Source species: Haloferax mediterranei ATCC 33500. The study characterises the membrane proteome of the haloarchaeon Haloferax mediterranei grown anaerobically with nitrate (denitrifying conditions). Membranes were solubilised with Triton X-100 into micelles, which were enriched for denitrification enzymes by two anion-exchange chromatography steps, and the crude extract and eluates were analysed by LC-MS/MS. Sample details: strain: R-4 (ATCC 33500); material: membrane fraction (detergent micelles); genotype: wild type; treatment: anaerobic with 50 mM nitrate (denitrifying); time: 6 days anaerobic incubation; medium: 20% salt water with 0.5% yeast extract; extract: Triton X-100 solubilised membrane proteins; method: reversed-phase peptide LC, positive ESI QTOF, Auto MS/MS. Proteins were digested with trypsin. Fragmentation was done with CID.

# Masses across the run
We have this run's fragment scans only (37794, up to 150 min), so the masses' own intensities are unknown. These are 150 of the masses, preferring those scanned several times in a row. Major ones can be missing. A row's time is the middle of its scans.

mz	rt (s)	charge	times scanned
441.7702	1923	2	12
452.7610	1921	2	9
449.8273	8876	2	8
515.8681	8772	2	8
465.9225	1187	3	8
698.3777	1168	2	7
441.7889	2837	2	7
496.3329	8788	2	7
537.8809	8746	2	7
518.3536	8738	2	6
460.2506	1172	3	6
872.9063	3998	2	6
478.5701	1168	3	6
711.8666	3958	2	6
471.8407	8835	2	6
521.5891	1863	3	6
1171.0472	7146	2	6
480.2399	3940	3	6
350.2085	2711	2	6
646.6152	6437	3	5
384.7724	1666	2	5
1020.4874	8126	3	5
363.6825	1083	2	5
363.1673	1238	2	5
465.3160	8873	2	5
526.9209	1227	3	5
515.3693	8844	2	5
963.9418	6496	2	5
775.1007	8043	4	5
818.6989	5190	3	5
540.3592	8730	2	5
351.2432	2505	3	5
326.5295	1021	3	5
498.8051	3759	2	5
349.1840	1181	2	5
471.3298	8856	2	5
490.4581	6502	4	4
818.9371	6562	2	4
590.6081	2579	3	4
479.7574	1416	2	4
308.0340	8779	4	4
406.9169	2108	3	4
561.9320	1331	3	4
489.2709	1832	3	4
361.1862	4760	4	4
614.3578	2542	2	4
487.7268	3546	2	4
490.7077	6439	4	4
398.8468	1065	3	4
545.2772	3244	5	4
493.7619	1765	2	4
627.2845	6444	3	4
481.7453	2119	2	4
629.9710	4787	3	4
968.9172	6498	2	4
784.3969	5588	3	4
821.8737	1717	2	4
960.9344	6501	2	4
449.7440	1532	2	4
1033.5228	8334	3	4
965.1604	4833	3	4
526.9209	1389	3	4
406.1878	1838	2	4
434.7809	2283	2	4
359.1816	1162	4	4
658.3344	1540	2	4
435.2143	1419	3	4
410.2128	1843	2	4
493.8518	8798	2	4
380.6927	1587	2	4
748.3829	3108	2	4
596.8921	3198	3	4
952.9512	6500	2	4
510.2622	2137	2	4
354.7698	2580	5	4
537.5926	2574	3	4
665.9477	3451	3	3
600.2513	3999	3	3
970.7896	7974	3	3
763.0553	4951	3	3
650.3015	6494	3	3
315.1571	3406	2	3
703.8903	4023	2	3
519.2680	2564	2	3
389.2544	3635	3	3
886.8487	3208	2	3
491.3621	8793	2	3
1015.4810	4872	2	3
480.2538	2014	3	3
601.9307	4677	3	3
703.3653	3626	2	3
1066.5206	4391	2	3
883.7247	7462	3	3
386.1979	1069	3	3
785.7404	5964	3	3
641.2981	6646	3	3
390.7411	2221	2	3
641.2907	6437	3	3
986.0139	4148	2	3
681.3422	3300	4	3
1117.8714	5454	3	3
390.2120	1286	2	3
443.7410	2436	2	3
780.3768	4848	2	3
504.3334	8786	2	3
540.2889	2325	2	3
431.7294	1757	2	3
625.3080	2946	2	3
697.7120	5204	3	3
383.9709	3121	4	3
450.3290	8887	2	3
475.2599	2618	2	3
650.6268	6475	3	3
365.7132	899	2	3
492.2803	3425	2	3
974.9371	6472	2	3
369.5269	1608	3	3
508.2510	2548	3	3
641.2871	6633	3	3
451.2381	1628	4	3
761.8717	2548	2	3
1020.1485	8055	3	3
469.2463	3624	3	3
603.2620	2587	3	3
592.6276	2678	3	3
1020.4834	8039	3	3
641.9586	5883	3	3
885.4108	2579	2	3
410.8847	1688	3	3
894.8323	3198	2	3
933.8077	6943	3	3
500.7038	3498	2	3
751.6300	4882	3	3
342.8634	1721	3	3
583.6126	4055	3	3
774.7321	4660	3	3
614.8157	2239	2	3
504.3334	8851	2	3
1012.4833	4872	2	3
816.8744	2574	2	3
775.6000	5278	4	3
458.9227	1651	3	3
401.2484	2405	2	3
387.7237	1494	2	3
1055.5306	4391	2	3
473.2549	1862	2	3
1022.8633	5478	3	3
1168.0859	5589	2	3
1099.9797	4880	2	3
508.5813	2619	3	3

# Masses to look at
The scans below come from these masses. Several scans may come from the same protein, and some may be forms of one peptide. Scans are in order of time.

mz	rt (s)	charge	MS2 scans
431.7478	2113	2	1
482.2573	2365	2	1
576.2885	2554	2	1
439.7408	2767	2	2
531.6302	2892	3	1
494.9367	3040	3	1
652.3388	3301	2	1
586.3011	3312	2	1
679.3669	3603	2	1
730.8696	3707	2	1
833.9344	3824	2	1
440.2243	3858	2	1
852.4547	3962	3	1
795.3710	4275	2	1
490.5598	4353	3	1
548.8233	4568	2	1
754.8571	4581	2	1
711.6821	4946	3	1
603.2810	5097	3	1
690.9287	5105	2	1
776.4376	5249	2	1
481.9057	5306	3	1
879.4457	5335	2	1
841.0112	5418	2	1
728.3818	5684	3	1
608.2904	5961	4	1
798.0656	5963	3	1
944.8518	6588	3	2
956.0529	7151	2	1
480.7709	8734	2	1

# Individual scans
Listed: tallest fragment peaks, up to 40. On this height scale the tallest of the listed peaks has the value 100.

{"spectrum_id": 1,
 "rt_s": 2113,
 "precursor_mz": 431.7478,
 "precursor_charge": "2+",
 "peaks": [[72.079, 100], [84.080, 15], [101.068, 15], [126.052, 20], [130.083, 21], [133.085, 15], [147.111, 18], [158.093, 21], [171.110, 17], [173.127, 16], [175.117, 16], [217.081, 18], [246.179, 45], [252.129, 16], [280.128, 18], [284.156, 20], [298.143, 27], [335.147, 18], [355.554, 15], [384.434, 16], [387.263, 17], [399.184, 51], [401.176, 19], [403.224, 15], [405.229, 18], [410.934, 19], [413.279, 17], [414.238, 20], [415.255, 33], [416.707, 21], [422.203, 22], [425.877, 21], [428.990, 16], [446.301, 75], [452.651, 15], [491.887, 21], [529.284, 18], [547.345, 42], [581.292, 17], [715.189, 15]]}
Interpreted peaks:
147.111 y1 +K
246.179 y2 +V
446.301 y4 +SI
547.345 y5 +T
217.081 b2 +ES
298.143 b3-H2O
399.184 b4-H2O
72.079 V immonium
84.080 K-NH3 immonium
Best match: ESVTSIVK
Certainty: 75%
From: Prephenate dehydratase (pheA2, I3R1P0), if the peptide is right

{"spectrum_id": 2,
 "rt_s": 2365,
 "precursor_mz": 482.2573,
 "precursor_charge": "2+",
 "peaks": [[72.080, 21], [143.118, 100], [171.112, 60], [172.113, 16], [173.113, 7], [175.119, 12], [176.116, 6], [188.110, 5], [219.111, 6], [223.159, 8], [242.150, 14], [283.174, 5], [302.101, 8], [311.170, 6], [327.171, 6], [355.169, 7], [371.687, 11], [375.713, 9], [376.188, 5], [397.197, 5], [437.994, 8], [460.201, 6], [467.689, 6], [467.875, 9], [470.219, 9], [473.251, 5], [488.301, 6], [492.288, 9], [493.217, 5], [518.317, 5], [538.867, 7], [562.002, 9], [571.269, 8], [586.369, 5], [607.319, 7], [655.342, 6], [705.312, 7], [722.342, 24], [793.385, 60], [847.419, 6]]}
Interpreted peaks:
175.119 y1 +R
492.288 y4 +VAF
607.319 y5 +D
722.342 y6 +D
793.385 y7 +A
397.197 y7^2
171.112 b2 +AV
242.150 b3 +A
571.269 b6 +DDV
705.312 y6-NH3
143.118 a2
473.251 precursor-H2O^2
219.111 int AF
72.080 V immonium
Best match: AVADDVAFR
Certainty: 90%
From: Prephenate dehydratase (pheA2, I3R1P0)

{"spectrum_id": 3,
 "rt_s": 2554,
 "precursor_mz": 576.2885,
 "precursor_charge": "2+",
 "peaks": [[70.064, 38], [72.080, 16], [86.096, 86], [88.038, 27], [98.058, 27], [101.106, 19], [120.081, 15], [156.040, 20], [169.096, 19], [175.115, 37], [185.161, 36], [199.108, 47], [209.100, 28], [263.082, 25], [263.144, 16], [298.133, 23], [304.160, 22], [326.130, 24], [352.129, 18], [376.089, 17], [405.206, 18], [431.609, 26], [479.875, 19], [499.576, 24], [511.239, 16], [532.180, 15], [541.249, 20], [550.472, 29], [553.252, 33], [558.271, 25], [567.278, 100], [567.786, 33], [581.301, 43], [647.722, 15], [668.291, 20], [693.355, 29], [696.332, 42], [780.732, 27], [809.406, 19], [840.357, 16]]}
Interpreted peaks:
581.301 y5
696.332 y6 +D
809.406 y7 +I
405.206 y7^2
326.130 b3-NH3
553.252 b5-H2O
567.278 precursor-H2O^2
72.080 V immonium
86.096 L/I immonium
88.038 D immonium
Best match: QDVIDGYVSR
Certainty: 90%
From: Hydantoinase B/oxoprolinase family protein (hyuB, I3R9W5)

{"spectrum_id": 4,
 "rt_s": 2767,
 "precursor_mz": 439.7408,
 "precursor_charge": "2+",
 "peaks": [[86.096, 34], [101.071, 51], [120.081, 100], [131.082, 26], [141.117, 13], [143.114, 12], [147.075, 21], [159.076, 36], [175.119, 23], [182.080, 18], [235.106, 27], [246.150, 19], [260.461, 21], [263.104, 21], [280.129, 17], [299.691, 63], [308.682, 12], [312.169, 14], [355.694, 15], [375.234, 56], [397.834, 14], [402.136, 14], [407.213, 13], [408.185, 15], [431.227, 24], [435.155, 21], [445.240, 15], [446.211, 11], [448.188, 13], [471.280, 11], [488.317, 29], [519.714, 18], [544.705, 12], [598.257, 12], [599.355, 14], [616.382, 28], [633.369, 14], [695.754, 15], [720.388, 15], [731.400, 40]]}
Interpreted peaks:
175.119 y1 +R
375.234 y3 +SL
488.317 y4 +L
616.382 y5 +Q
731.400 y6 +D
263.104 b2 +FD
599.355 y5-NH3
299.691 y5-H2O^2
235.106 a2
431.227 precursor-NH3^2
86.096 L/I immonium
101.071 Q immonium
120.081 F immonium
Best match: FDQLSLR
Certainty: 99%
From: Hydantoinase B/oxoprolinase family protein (hyuB, I3R9W5)

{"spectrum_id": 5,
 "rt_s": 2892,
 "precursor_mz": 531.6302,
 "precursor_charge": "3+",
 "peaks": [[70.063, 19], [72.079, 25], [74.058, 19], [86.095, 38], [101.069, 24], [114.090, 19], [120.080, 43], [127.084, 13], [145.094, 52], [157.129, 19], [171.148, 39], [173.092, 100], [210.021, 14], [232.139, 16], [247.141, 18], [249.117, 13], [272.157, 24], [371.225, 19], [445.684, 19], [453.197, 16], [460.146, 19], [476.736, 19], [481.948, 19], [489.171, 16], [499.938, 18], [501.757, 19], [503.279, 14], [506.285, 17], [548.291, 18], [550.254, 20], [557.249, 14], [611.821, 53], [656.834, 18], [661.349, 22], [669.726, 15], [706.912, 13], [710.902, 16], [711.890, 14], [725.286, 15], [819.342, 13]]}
Interpreted peaks:
74.058 y1^2 +K
503.279 y5
611.821 y12^2
661.349 y13^2 +V
710.902 y14^2 +V
173.092 b2 +TA
272.157 b3 +V
371.225 b4 +V
145.094 a2
70.063 P immonium
72.079 V immonium
Best match: TAVVPDTHVAVAGVEK
Certainty: 90%
From: (4Fe-4S)-binding protein (HFX_1784, I3R5H8)

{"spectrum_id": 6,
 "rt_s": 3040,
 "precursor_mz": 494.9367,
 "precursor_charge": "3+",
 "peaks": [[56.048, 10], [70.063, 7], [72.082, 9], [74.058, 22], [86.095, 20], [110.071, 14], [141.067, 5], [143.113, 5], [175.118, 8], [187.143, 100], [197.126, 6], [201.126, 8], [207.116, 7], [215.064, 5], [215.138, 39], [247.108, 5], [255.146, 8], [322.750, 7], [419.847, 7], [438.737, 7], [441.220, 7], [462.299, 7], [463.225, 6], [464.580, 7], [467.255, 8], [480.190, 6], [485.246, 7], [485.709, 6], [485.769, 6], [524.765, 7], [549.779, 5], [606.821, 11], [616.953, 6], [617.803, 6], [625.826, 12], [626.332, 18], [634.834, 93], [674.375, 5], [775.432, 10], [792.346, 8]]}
Interpreted peaks:
175.118 y1 +R
674.375 y6
775.432 y7 +T
549.779 y10^2 +EGH
634.834 y12^2 +GL
215.138 b2 +TL
625.826 y12-H2O^2
626.332 y12-NH3^2
197.126 b2-H2O
187.143 a2
72.082 V immonium
74.058 T immonium
86.095 L/I immonium
110.071 H immonium
Best match: TLGLEGHTEAVLSR
Certainty: 90%
From: (4Fe-4S)-binding protein (HFX_1784, I3R5H8)

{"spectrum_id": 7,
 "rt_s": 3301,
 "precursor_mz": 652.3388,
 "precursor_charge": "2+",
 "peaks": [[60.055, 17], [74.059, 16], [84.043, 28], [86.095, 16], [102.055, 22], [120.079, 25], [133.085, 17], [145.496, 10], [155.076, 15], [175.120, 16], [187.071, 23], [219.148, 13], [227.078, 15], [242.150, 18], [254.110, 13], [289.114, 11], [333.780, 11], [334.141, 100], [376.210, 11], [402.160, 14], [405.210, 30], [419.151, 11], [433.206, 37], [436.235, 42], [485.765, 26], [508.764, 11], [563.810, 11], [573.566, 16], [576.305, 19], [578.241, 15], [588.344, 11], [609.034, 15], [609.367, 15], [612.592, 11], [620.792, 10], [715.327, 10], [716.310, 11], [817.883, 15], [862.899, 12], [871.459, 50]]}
Interpreted peaks:
175.120 y1 +R
588.344 y5
871.459 y8 +PGE
436.235 y8^2
485.765 y9^2 +V
187.071 b2 +GE
334.141 b3 +F
433.206 b4 +V
405.210 a4
84.043 E-H2O immonium
86.095 L/I immonium
102.055 E immonium
120.079 F immonium
Best match: GEFVPGEVISNR
Certainty: 90%
From: Hydantoinase B/oxoprolinase family protein (hyuB, I3R9W5)

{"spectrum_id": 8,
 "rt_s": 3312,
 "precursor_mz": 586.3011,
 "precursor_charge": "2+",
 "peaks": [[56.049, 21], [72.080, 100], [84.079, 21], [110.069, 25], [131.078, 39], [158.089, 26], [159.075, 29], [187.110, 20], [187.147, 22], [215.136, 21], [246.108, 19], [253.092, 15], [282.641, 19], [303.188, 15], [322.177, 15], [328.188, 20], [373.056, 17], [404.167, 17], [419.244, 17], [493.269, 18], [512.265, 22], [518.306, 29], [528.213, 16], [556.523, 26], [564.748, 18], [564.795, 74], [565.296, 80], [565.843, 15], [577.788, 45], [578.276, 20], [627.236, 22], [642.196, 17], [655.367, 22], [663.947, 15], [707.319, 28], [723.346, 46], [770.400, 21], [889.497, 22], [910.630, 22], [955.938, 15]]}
Interpreted peaks: nothing assigned
Best match: unidentified

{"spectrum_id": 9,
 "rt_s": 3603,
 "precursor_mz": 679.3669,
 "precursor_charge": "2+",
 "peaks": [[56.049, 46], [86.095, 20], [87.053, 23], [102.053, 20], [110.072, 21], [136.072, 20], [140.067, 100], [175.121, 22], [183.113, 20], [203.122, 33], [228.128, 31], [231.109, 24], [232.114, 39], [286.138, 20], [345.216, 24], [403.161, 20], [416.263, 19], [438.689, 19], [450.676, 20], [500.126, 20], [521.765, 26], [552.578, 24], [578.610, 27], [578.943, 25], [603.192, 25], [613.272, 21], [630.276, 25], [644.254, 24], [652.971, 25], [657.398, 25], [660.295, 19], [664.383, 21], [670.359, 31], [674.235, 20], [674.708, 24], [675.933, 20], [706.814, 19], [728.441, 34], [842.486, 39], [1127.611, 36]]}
Interpreted peaks:
175.121 y1 +R
416.263 y4 +AAV
657.398 y6 +QI
728.441 y7 +A
842.486 y8 +N
1127.611 y11 +GDL
403.161 b4
613.272 b6-NH3
203.122 a2
670.359 precursor-H2O^2
286.138 int GDL
86.095 L/I immonium
Best match: VMGDLNAQIAAVR
Certainty: 99%
From: Hydantoinase B/oxoprolinase family protein (hyuB, I3R9W5)

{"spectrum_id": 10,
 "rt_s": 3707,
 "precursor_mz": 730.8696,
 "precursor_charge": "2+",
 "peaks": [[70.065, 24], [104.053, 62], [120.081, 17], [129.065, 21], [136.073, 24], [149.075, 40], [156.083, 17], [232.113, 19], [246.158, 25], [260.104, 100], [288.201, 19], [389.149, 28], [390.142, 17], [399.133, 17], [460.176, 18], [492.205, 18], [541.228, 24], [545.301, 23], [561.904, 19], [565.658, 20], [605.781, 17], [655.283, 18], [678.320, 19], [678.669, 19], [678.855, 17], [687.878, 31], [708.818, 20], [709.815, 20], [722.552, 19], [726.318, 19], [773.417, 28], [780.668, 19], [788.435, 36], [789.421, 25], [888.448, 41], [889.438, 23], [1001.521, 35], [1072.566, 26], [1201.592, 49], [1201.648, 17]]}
Interpreted peaks:
246.158 y2 +AR
545.301 y5 +EGI
773.417 y7 +EV
888.448 y8 +D
1001.521 y9 +L
1072.566 y10 +A
1201.592 y11 +E
260.104 b2 +MQ
389.149 b3 +E
232.113 a2
104.053 M immonium
Best match: MQEALDEVEGIAR
Certainty: 90%
From: Prephenate dehydratase (pheA2, I3R1P0)

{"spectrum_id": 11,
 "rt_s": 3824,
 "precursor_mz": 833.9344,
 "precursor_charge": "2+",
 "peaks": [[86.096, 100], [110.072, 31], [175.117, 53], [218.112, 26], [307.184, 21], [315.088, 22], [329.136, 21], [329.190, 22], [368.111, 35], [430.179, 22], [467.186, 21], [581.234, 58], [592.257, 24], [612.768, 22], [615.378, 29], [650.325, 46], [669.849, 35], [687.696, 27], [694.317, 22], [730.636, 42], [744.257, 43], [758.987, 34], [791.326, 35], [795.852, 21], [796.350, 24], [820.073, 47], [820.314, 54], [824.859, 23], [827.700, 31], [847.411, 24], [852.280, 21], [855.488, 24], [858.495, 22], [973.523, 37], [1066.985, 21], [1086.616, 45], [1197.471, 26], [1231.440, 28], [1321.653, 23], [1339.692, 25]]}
Interpreted peaks:
175.117 y1 +R
615.378 y5
858.495 y8 +AAT
973.523 y9 +D
1086.616 y10 +I
669.849 y12^2 +HD
581.234 b5
694.317 b6 +I
1321.653 y12-NH3
791.326 b7-H2O
86.096 L/I immonium
110.072 H immonium
Best match: (ac)-SAQHDIDAATVEVIR
Certainty: 90%
From: Hydantoinase B/oxoprolinase family protein (hyuB, I3R9W5)

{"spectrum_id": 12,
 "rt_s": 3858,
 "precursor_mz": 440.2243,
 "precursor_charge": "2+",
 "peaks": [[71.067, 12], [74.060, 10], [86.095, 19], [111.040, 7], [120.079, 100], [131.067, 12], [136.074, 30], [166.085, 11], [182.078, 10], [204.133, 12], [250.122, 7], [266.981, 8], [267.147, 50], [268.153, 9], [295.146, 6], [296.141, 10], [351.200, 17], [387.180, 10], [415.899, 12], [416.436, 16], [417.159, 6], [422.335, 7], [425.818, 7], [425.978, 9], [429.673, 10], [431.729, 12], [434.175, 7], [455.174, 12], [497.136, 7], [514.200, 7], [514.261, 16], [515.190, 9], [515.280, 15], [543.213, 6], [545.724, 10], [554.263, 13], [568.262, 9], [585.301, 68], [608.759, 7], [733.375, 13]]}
Interpreted peaks:
204.133 y2 +GK
351.200 y3 +F
514.261 y4 +Y
585.301 y5 +A
295.146 b2 +FF
267.147 a2
120.079 F immonium
136.074 Y immonium
Best match: FFAYFGK
Certainty: 98%
From: Phytoene desaturase (crtI, I3R7M1)

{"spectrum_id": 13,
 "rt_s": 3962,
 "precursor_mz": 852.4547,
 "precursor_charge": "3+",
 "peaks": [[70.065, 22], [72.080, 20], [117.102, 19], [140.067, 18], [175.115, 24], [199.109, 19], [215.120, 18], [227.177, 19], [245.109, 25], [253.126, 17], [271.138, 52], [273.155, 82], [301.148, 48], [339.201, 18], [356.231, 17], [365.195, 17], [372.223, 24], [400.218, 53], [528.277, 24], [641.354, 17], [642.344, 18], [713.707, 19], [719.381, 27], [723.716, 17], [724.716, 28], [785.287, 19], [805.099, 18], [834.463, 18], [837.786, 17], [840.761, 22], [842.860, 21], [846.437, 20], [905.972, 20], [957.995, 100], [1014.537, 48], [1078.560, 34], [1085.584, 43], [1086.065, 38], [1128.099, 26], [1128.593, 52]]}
Interpreted peaks:
957.995 y17^2
1014.537 y18^2 +I
1078.560 y19^2 +Q
1128.099 y20^2 +V
301.148 b4
400.218 b5 +V
528.277 b6 +Q
641.354 b7 +I
905.972 y16-NH3^2
273.155 a4
372.223 a5
846.437 precursor-H2O^3
70.065 P immonium
72.080 V immonium
1128.593 y20^2 isotope
Best match: GSGVVQISQNSTSPELTSRPELLR
Certainty: 60%
From: ABC transporter substrate-binding protein (livK, I3R3V5), if the peptide is right

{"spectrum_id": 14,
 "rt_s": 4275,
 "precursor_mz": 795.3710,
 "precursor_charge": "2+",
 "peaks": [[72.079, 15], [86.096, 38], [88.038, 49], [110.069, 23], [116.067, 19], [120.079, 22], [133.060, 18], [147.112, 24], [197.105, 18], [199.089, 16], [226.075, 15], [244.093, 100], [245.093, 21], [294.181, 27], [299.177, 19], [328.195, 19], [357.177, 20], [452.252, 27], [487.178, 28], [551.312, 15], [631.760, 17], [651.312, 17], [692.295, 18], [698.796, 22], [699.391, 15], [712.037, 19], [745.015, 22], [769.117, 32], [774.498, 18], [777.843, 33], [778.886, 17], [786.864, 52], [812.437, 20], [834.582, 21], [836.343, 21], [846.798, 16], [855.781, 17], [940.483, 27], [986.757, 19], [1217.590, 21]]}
Interpreted peaks:
147.112 y1 +K
294.181 y2 +F
452.252 y4 +SA
551.312 y5 +V
812.437 y7 +NF
940.483 y8 +Q
1217.590 y10 +NY
244.093 b2 +DQ
487.178 b4 +EN
88.038 a1
786.864 precursor-NH3^2
72.079 V immonium
120.079 F immonium
Best match: DQENYQNFVSAFK
Certainty: 99%
From: ABC transporter substrate-binding protein (livK, I3R3V5)

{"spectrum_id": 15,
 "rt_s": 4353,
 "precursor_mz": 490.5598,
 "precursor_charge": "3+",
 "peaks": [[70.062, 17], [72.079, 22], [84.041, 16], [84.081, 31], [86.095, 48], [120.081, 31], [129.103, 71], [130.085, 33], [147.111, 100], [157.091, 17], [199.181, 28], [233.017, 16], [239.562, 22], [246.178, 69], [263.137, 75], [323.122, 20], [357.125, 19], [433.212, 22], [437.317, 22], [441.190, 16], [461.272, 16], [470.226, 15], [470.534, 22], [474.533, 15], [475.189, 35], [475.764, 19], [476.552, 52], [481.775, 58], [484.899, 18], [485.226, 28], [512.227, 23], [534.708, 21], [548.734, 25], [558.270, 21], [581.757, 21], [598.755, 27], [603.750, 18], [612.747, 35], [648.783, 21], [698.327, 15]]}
Interpreted peaks: nothing assigned
Best match: unidentified

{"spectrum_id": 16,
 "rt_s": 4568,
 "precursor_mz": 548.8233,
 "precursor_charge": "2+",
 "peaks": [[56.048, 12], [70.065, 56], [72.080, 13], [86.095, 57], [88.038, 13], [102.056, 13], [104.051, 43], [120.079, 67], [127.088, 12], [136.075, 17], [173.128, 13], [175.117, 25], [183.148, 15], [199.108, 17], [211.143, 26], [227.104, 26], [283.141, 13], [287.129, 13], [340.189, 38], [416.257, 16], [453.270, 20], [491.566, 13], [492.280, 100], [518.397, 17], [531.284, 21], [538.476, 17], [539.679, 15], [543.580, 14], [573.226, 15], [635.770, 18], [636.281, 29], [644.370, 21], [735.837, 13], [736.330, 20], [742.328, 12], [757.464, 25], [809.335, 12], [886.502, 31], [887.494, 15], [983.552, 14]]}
Interpreted peaks:
175.117 y1 +R
416.257 y3 +QL
531.284 y4 +D
644.370 y5 +L
757.464 y6 +L
886.502 y7 +E
983.552 y8 +P
492.280 y8^2
211.143 b2 +LP
340.189 b3 +E
453.270 b4 +L
183.148 a2
199.108 int PE-CO
227.104 int PE
70.065 P immonium
86.095 L/I immonium
88.038 D immonium
102.056 E immonium
Best match: LPELLDQLR
Certainty: 99%
From: (4Fe-4S)-binding protein (HFX_1784, I3R5H8)

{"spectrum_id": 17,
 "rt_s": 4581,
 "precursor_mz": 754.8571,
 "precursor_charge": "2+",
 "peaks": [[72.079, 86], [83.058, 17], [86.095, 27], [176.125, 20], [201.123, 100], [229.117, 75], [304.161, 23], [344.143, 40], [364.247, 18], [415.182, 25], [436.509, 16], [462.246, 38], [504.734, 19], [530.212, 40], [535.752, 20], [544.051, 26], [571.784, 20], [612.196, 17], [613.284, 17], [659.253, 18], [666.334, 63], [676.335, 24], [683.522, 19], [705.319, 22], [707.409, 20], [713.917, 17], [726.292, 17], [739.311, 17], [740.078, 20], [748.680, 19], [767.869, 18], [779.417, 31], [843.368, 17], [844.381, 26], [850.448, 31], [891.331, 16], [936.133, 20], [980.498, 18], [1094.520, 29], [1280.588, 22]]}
Interpreted peaks:
462.246 y3 +WTR
666.334 y5 +GF
779.417 y6 +L
850.448 y7 +A
1094.520 y9 +DE
1280.588 y11 +DA
705.319 y12^2 +E
229.117 b2 +VE
344.143 b3 +D
415.182 b4 +A
530.212 b5 +D
659.253 b6 +E
843.368 b8 +AL
201.123 a2
72.079 V immonium
86.095 L/I immonium
Best match: VEDADEALGFWTR
Certainty: 99%
From: Glyoxalase (glo, I3R2Z5)

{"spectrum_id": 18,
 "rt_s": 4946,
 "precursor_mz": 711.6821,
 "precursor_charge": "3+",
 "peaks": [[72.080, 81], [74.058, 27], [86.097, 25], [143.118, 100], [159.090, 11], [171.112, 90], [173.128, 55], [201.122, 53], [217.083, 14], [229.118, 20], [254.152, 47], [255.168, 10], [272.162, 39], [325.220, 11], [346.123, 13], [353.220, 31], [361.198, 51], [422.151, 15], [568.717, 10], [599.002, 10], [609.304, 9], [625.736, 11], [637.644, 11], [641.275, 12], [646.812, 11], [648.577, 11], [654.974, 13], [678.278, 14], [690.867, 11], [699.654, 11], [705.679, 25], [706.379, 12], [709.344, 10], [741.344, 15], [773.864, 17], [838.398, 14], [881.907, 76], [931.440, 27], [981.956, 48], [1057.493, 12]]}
Interpreted peaks:
361.198 y2 +WR
741.344 y6
709.344 y12^2
773.864 y13^2 +E
838.398 y14^2 +E
881.907 y15^2 +S
931.440 y16^2 +V
981.956 y17^2 +T
654.974 y17^3
171.112 b2 +AV
272.162 b3 +T
254.152 b3-H2O
353.220 b4-H2O
143.118 a2
705.679 precursor-H2O^3
173.128 int VT-CO
201.122 int VT
217.083 int SE
346.123 int SEE
72.080 V immonium
86.097 L/I immonium
159.090 W immonium
Best match: AVTVSEEYLASLEHGADWR
Certainty: 90%
From: DNA-binding protein (HFX_0066, I3R0P8)

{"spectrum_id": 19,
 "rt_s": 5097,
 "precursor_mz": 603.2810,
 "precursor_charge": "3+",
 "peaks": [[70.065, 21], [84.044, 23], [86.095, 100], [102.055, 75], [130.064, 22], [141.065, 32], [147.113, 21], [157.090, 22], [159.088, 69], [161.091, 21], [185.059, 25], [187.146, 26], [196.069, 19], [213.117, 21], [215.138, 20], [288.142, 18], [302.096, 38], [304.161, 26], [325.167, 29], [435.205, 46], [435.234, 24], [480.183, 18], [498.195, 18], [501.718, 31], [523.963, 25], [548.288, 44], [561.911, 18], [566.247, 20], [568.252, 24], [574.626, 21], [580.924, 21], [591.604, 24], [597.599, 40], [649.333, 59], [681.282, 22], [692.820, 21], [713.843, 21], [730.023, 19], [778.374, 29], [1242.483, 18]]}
Interpreted peaks:
304.161 y2 +ER
435.205 y3 +M
548.288 y4 +L
649.333 y5 +T
325.167 y5^2
778.374 y6 +E
302.096 b3 +ADD
681.282 b6 +LHE
597.599 precursor-NH3^3
84.044 E-H2O immonium
86.095 L/I immonium
102.055 E immonium
Best match: ADDLHEYWETLMER
Certainty: 90%
From: Glyoxalase (glo, I3R2Z5)

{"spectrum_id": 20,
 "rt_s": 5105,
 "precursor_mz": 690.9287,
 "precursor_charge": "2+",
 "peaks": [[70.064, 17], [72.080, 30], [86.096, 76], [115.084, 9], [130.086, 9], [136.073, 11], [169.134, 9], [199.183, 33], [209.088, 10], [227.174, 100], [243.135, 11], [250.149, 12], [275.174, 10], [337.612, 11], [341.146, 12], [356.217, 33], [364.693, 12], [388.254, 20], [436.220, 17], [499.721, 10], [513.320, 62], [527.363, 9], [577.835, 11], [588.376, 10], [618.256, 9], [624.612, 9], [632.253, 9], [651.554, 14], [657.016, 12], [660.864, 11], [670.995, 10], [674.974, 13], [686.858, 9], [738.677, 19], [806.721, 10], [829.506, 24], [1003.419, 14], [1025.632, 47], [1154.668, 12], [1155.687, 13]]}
Interpreted peaks:
275.174 y2 +QK
388.254 y3 +I
588.376 y5 +SI
829.506 y8 +GAL
1025.632 y10 +PV
513.320 y10^2
1154.668 y11 +E
577.835 y11^2
227.174 b2 +IL
356.217 b3 +E
130.086 y1-NH3
199.183 a2
243.135 int LE
70.064 P immonium
72.080 V immonium
86.096 L/I immonium
Best match: ILEPVGALSIIQK
Certainty: 99%
From: Hydantoinase B/oxoprolinase family protein (hyuB, I3R9W5)

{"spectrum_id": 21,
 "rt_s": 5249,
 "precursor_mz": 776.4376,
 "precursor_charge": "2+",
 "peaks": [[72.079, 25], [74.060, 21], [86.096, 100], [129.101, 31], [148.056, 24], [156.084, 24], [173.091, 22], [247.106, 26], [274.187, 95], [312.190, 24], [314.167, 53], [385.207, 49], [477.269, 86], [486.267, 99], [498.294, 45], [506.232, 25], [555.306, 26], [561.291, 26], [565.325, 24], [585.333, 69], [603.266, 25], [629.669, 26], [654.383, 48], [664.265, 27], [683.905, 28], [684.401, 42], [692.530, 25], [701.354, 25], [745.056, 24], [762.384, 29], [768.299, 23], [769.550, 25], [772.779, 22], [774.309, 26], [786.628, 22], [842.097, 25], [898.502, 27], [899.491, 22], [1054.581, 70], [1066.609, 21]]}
Interpreted peaks:
274.187 y2 +VR
486.267 y4 +PD
585.333 y5 +V
684.401 y6 +V
898.502 y8 +DV
1054.581 y10 +GV
314.167 b3 +ALE
385.207 b4 +A
498.294 b5 +L
555.306 b6 +G
654.383 b7 +V
1066.609 b11
72.079 V immonium
86.096 L/I immonium
Best match: ALEALGVDVVVPDVR
Certainty: 99%
From: (4Fe-4S)-binding protein (HFX_1784, I3R5H8)

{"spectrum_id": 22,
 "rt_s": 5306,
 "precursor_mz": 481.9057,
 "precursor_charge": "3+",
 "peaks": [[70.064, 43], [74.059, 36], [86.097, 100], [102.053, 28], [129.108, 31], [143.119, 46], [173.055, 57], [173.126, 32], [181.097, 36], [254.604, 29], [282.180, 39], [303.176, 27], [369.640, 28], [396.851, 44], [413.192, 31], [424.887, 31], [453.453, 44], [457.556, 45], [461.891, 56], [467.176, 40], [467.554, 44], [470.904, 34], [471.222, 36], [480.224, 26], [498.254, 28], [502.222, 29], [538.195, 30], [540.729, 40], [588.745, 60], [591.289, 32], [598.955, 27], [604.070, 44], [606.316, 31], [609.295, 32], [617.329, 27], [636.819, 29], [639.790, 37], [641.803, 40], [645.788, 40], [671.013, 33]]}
Interpreted peaks: nothing assigned
Best match: none found

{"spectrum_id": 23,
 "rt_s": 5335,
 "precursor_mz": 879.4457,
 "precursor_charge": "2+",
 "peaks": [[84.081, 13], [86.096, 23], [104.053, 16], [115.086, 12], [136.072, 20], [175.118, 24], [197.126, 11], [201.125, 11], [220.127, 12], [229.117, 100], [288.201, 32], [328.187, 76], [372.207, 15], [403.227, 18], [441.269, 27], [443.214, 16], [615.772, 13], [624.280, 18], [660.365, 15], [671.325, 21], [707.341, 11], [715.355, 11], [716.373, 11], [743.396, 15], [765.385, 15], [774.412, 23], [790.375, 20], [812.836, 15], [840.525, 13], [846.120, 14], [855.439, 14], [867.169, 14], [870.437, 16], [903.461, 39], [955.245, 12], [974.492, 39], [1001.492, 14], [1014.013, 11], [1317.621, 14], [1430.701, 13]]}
Interpreted peaks:
175.118 y1 +R
288.201 y2 +L
403.227 y3 +D
660.365 y6 +TGV
774.412 y7 +N
903.461 y8 +E
974.492 y9 +A
1317.621 y12 +DDI
1430.701 y13 +L
765.385 y14^2 +V
229.117 b2 +DL
328.187 b3 +V
441.269 b4 +L
671.325 b6 +DD
855.439 b8 +IA
707.341 y13-NH3^2
201.125 a2
870.437 precursor-H2O^2
443.214 int VLDD
86.096 L/I immonium
Best match: DLVLDDIAENTGVDLR
Certainty: 99%
From: Phytoene desaturase (crtI, I3R7M1)

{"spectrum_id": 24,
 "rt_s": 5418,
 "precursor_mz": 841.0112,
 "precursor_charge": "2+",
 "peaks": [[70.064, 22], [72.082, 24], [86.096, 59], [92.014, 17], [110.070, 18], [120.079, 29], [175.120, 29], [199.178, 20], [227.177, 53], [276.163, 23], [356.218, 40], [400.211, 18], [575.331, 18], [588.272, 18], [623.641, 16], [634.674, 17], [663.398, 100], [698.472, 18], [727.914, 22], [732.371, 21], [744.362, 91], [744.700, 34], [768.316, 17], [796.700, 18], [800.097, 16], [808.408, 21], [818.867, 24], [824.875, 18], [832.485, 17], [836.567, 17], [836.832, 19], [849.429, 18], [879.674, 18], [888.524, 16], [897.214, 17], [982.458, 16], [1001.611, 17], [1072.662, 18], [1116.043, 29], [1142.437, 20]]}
Compared with scan 20, the neutral mass is about 300.16 Da heavier. Shared peaks include scan 20's b2 and b3. Shifted by that mass, divided by the ion's charge: scan 20's y2 to 575.331 (y4 here), y5 to 888.524 (y7 here), y10^2 to 663.398 (y12^2 here), y11^2 to 727.914 (y13^2 here).
Interpreted peaks:
175.120 y1 +R
276.163 y2 +T
575.331 y4 +QK(carb)
888.524 y7 +SII
1001.611 y8 +L
1072.662 y9 +A
663.398 y12^2 +PVG
727.914 y13^2 +E
227.177 b2 +IL
356.218 b3 +E
199.178 a2
832.485 precursor-NH3^2
70.064 P immonium
72.082 V immonium
86.096 L/I immonium
Best match: ILEPVGALSIIQK(carb)TR
Certainty: 85%
From: Hydantoinase B/oxoprolinase family protein (hyuB, I3R9W5)

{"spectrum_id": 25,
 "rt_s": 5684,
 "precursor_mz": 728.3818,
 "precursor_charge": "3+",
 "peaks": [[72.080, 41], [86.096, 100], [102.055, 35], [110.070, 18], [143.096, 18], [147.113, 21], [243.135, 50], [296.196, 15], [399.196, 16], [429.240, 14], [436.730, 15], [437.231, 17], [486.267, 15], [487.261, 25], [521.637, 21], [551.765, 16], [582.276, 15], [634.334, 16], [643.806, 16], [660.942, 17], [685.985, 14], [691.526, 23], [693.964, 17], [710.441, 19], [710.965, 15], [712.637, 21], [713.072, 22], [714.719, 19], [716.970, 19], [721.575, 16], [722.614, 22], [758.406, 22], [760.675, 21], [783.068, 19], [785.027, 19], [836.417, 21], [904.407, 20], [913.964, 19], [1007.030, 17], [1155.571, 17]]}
Interpreted peaks: nothing assigned
Best match: none found

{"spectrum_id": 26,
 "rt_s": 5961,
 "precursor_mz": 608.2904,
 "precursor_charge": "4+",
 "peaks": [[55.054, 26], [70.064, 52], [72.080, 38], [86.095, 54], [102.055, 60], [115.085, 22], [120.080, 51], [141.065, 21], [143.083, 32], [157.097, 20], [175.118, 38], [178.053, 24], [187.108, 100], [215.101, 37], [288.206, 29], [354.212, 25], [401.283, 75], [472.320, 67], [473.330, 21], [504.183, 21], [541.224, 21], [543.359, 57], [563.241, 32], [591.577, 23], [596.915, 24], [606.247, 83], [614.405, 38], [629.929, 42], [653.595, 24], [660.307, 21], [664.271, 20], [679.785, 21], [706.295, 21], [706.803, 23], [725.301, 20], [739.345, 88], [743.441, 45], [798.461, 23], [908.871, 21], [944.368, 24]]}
Interpreted peaks:
175.118 y1 +R
288.206 y2 +L
401.283 y3 +I
472.320 y4 +A
543.359 y5 +A
614.405 y6 +A
743.441 y7 +E
739.345 y19^3
215.101 b2 +DV
706.295 b12^2
908.871 b15^2 +FEE
187.108 a2
70.064 P immonium
72.080 V immonium
86.095 L/I immonium
102.055 E immonium
120.080 F immonium
706.803 b12^2 isotope
Best match: DVTRPEGEEVFNFEEAAAILR, carrying a calcium ion in place of two protons (+37.947 Da) at an undetermined site
Certainty: 40%
From: ABC transporter substrate-binding protein (livK, I3R3V5), if the peptide is right

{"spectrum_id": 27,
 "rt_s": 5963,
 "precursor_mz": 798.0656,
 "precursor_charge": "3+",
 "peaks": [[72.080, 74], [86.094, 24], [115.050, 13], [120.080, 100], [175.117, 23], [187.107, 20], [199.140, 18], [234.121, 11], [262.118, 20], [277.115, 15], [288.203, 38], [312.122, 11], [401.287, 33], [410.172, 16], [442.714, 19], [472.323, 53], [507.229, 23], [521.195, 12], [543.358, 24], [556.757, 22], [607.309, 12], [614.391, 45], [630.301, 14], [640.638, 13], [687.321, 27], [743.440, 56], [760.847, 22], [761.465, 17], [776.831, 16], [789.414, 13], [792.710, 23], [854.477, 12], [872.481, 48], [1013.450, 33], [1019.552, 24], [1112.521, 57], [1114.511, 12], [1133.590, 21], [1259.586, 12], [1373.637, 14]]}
Interpreted peaks:
175.117 y1 +R
288.203 y2 +L
401.287 y3 +I
472.323 y4 +A
543.358 y5 +A
614.391 y6 +A
743.440 y7 +E
872.481 y8 +E
1019.552 y9 +F
1133.590 y10 +N
442.714 b8^2
1013.450 b9 +E
507.229 b9^2
1112.521 b10 +V
556.757 b10^2
1259.586 b11 +F
630.301 b11^2
1373.637 b12 +N
687.321 b12^2
760.847 b13^2 +F
854.477 y8-H2O
187.107 a2
234.121 int FN-CO
262.118 int FN
277.115 int FE
72.080 V immonium
86.094 L/I immonium
120.080 F immonium
Best match: DVTRPEGEEVFNFEEAAAILR
Certainty: 99%
From: ABC transporter substrate-binding protein (livK, I3R3V5)

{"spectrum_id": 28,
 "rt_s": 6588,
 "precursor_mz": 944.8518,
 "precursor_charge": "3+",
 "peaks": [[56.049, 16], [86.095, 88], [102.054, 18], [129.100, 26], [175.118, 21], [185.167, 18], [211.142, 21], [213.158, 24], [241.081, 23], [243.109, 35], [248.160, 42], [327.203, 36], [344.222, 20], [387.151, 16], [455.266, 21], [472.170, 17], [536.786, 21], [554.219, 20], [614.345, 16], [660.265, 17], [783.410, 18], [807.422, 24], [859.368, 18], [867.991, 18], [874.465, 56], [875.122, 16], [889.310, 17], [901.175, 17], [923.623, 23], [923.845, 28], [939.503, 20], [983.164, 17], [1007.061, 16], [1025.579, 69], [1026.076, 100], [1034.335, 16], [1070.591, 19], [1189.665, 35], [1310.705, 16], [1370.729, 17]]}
Interpreted peaks:
248.160 y2 +TK
1070.591 y10
1370.729 y14
807.422 y17^2 +GSV
1025.579 y21^2
1189.665 y24^2 +NDV
1310.705 y26^2 +NQ
213.158 b2 +LV
327.203 b3 +N
455.266 b4 +Q
783.410 b7 +NDV
185.167 a2
86.095 L/I immonium
1026.076 y21^2 isotope
Best match: LVNQNDVPLLIGSVGSGVSIAIHDSVTK
Certainty: 90%
From: ABC transporter substrate-binding protein (livK, I3R3V5)

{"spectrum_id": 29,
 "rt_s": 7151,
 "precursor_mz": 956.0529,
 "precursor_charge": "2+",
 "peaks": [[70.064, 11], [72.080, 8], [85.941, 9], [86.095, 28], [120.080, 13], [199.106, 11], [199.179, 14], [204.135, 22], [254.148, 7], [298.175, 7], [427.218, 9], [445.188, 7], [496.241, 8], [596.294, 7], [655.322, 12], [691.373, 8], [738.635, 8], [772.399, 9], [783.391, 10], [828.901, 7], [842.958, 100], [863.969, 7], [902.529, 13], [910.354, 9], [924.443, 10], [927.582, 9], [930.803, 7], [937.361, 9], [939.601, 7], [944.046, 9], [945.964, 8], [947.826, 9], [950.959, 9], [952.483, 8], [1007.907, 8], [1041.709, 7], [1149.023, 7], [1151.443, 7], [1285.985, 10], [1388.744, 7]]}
Interpreted peaks:
204.135 y2 +GK
902.529 y8
842.958 y15^2
199.179 a2
199.106 int PT
298.175 int PTV
427.218 int PTVE
70.064 P immonium
72.080 V immonium
86.095 L/I immonium
120.080 F immonium
Best match: IIPTVEDLQPFVELIGK
Certainty: 60%
From: (4Fe-4S)-binding protein (HFX_1784, I3R5H8), if the peptide is right

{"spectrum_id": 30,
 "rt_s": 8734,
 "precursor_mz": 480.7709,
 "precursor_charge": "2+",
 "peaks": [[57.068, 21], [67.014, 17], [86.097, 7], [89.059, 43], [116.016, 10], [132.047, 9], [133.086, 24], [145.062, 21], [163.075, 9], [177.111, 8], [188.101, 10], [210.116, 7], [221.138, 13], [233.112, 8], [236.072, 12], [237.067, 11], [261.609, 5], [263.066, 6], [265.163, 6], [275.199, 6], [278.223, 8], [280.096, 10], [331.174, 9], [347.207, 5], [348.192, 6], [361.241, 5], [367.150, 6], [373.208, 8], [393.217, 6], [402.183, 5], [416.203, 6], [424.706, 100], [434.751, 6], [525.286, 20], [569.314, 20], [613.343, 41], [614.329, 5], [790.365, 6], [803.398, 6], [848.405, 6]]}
Interpreted peaks: nothing assigned
Best match: no confident match

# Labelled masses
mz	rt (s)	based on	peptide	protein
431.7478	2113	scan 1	ESVTSIVK (uncertain)	pheA2, if the peptide is right
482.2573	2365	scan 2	AVADDVAFR	pheA2
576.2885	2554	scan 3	QDVIDGYVSR	hyuB
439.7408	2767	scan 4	FDQLSLR	hyuB
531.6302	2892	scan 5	TAVVPDTHVAVAGVEK	(4Fe-4S)-binding protein (I3R5H8)
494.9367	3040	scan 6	TLGLEGHTEAVLSR	(4Fe-4S)-binding protein (I3R5H8)
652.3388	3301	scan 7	GEFVPGEVISNR	hyuB
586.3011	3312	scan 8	no label	-
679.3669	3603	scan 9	VMGDLNAQIAAVR	hyuB
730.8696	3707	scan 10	MQEALDEVEGIAR	pheA2
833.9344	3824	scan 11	(ac)-SAQHDIDAATVEVIR	hyuB
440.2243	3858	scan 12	FFAYFGK	crtI
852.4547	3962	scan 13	GSGVVQISQNSTSPELTSRPELLR (uncertain)	livK, if the peptide is right
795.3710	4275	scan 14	DQENYQNFVSAFK	livK
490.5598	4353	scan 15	no label	-
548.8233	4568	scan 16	LPELLDQLR	(4Fe-4S)-binding protein (I3R5H8)
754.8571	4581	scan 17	VEDADEALGFWTR	glo
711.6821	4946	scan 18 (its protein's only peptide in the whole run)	AVTVSEEYLASLEHGADWR	DNA-binding protein (I3R0P8) (rests on one peptide)
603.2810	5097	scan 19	ADDLHEYWETLMER	glo
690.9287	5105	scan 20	ILEPVGALSIIQK	hyuB
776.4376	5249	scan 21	ALEALGVDVVVPDVR	(4Fe-4S)-binding protein (I3R5H8)
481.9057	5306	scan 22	no label	-
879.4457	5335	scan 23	DLVLDDIAENTGVDLR	crtI
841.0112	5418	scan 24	ILEPVGALSIIQK(carb)TR	hyuB
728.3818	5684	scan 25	no label	-
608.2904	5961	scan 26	DVTRPEGEEVFNFEEAAAILR with a calcium ion in place of two protons (+37.947 Da); the site is not settled (only a guess)	livK, if the peptide is right
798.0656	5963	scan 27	DVTRPEGEEVFNFEEAAAILR	livK
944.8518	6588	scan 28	LVNQNDVPLLIGSVGSGVSIAIHDSVTK	livK
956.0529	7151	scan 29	IIPTVEDLQPFVELIGK (uncertain)	(4Fe-4S)-binding protein (I3R5H8), if the peptide is right
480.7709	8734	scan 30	no label	-

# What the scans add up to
- Scans 2 and 10: 2 peptides of Prephenate dehydratase (pheA2, I3R1P0). These scans cover residues 19-27 and 239-251 of its 268 residues. Scan 1 may belong here too.
- Scans 3, 4, 7, 9, 11, 20 and 24: 7 peptides of Hydantoinase B/oxoprolinase family protein (hyuB, I3R9W5). These scans cover residues 2-16, 182-194, 430-436, 457-471, 523-534 and 554-563 of its 593 residues.
- Scans 5, 6, 16 and 21: 4 peptides of (4Fe-4S)-binding protein (HFX_1784, I3R5H8). These scans cover residues 62-70, 225-240, 521-535 and 640-653 of its 733 residues. Scan 29 may belong here too.
- Scans 12 and 23: 2 peptides of Phytoene desaturase (crtI, I3R7M1). These scans cover residues 77-83 and 403-418 of its 500 residues.
- Scans 14, 27 and 28: 3 peptides of ABC transporter substrate-binding protein (livK, I3R3V5). These scans cover residues 123-150, 315-327 and 369-389 of its 436 residues. Scans 13 and 26 may belong here too.
- Scans 17 and 19: 2 peptides of Glyoxalase (glo, I3R2Z5). These scans cover residues 141-153 and 209-222 of its 259 residues.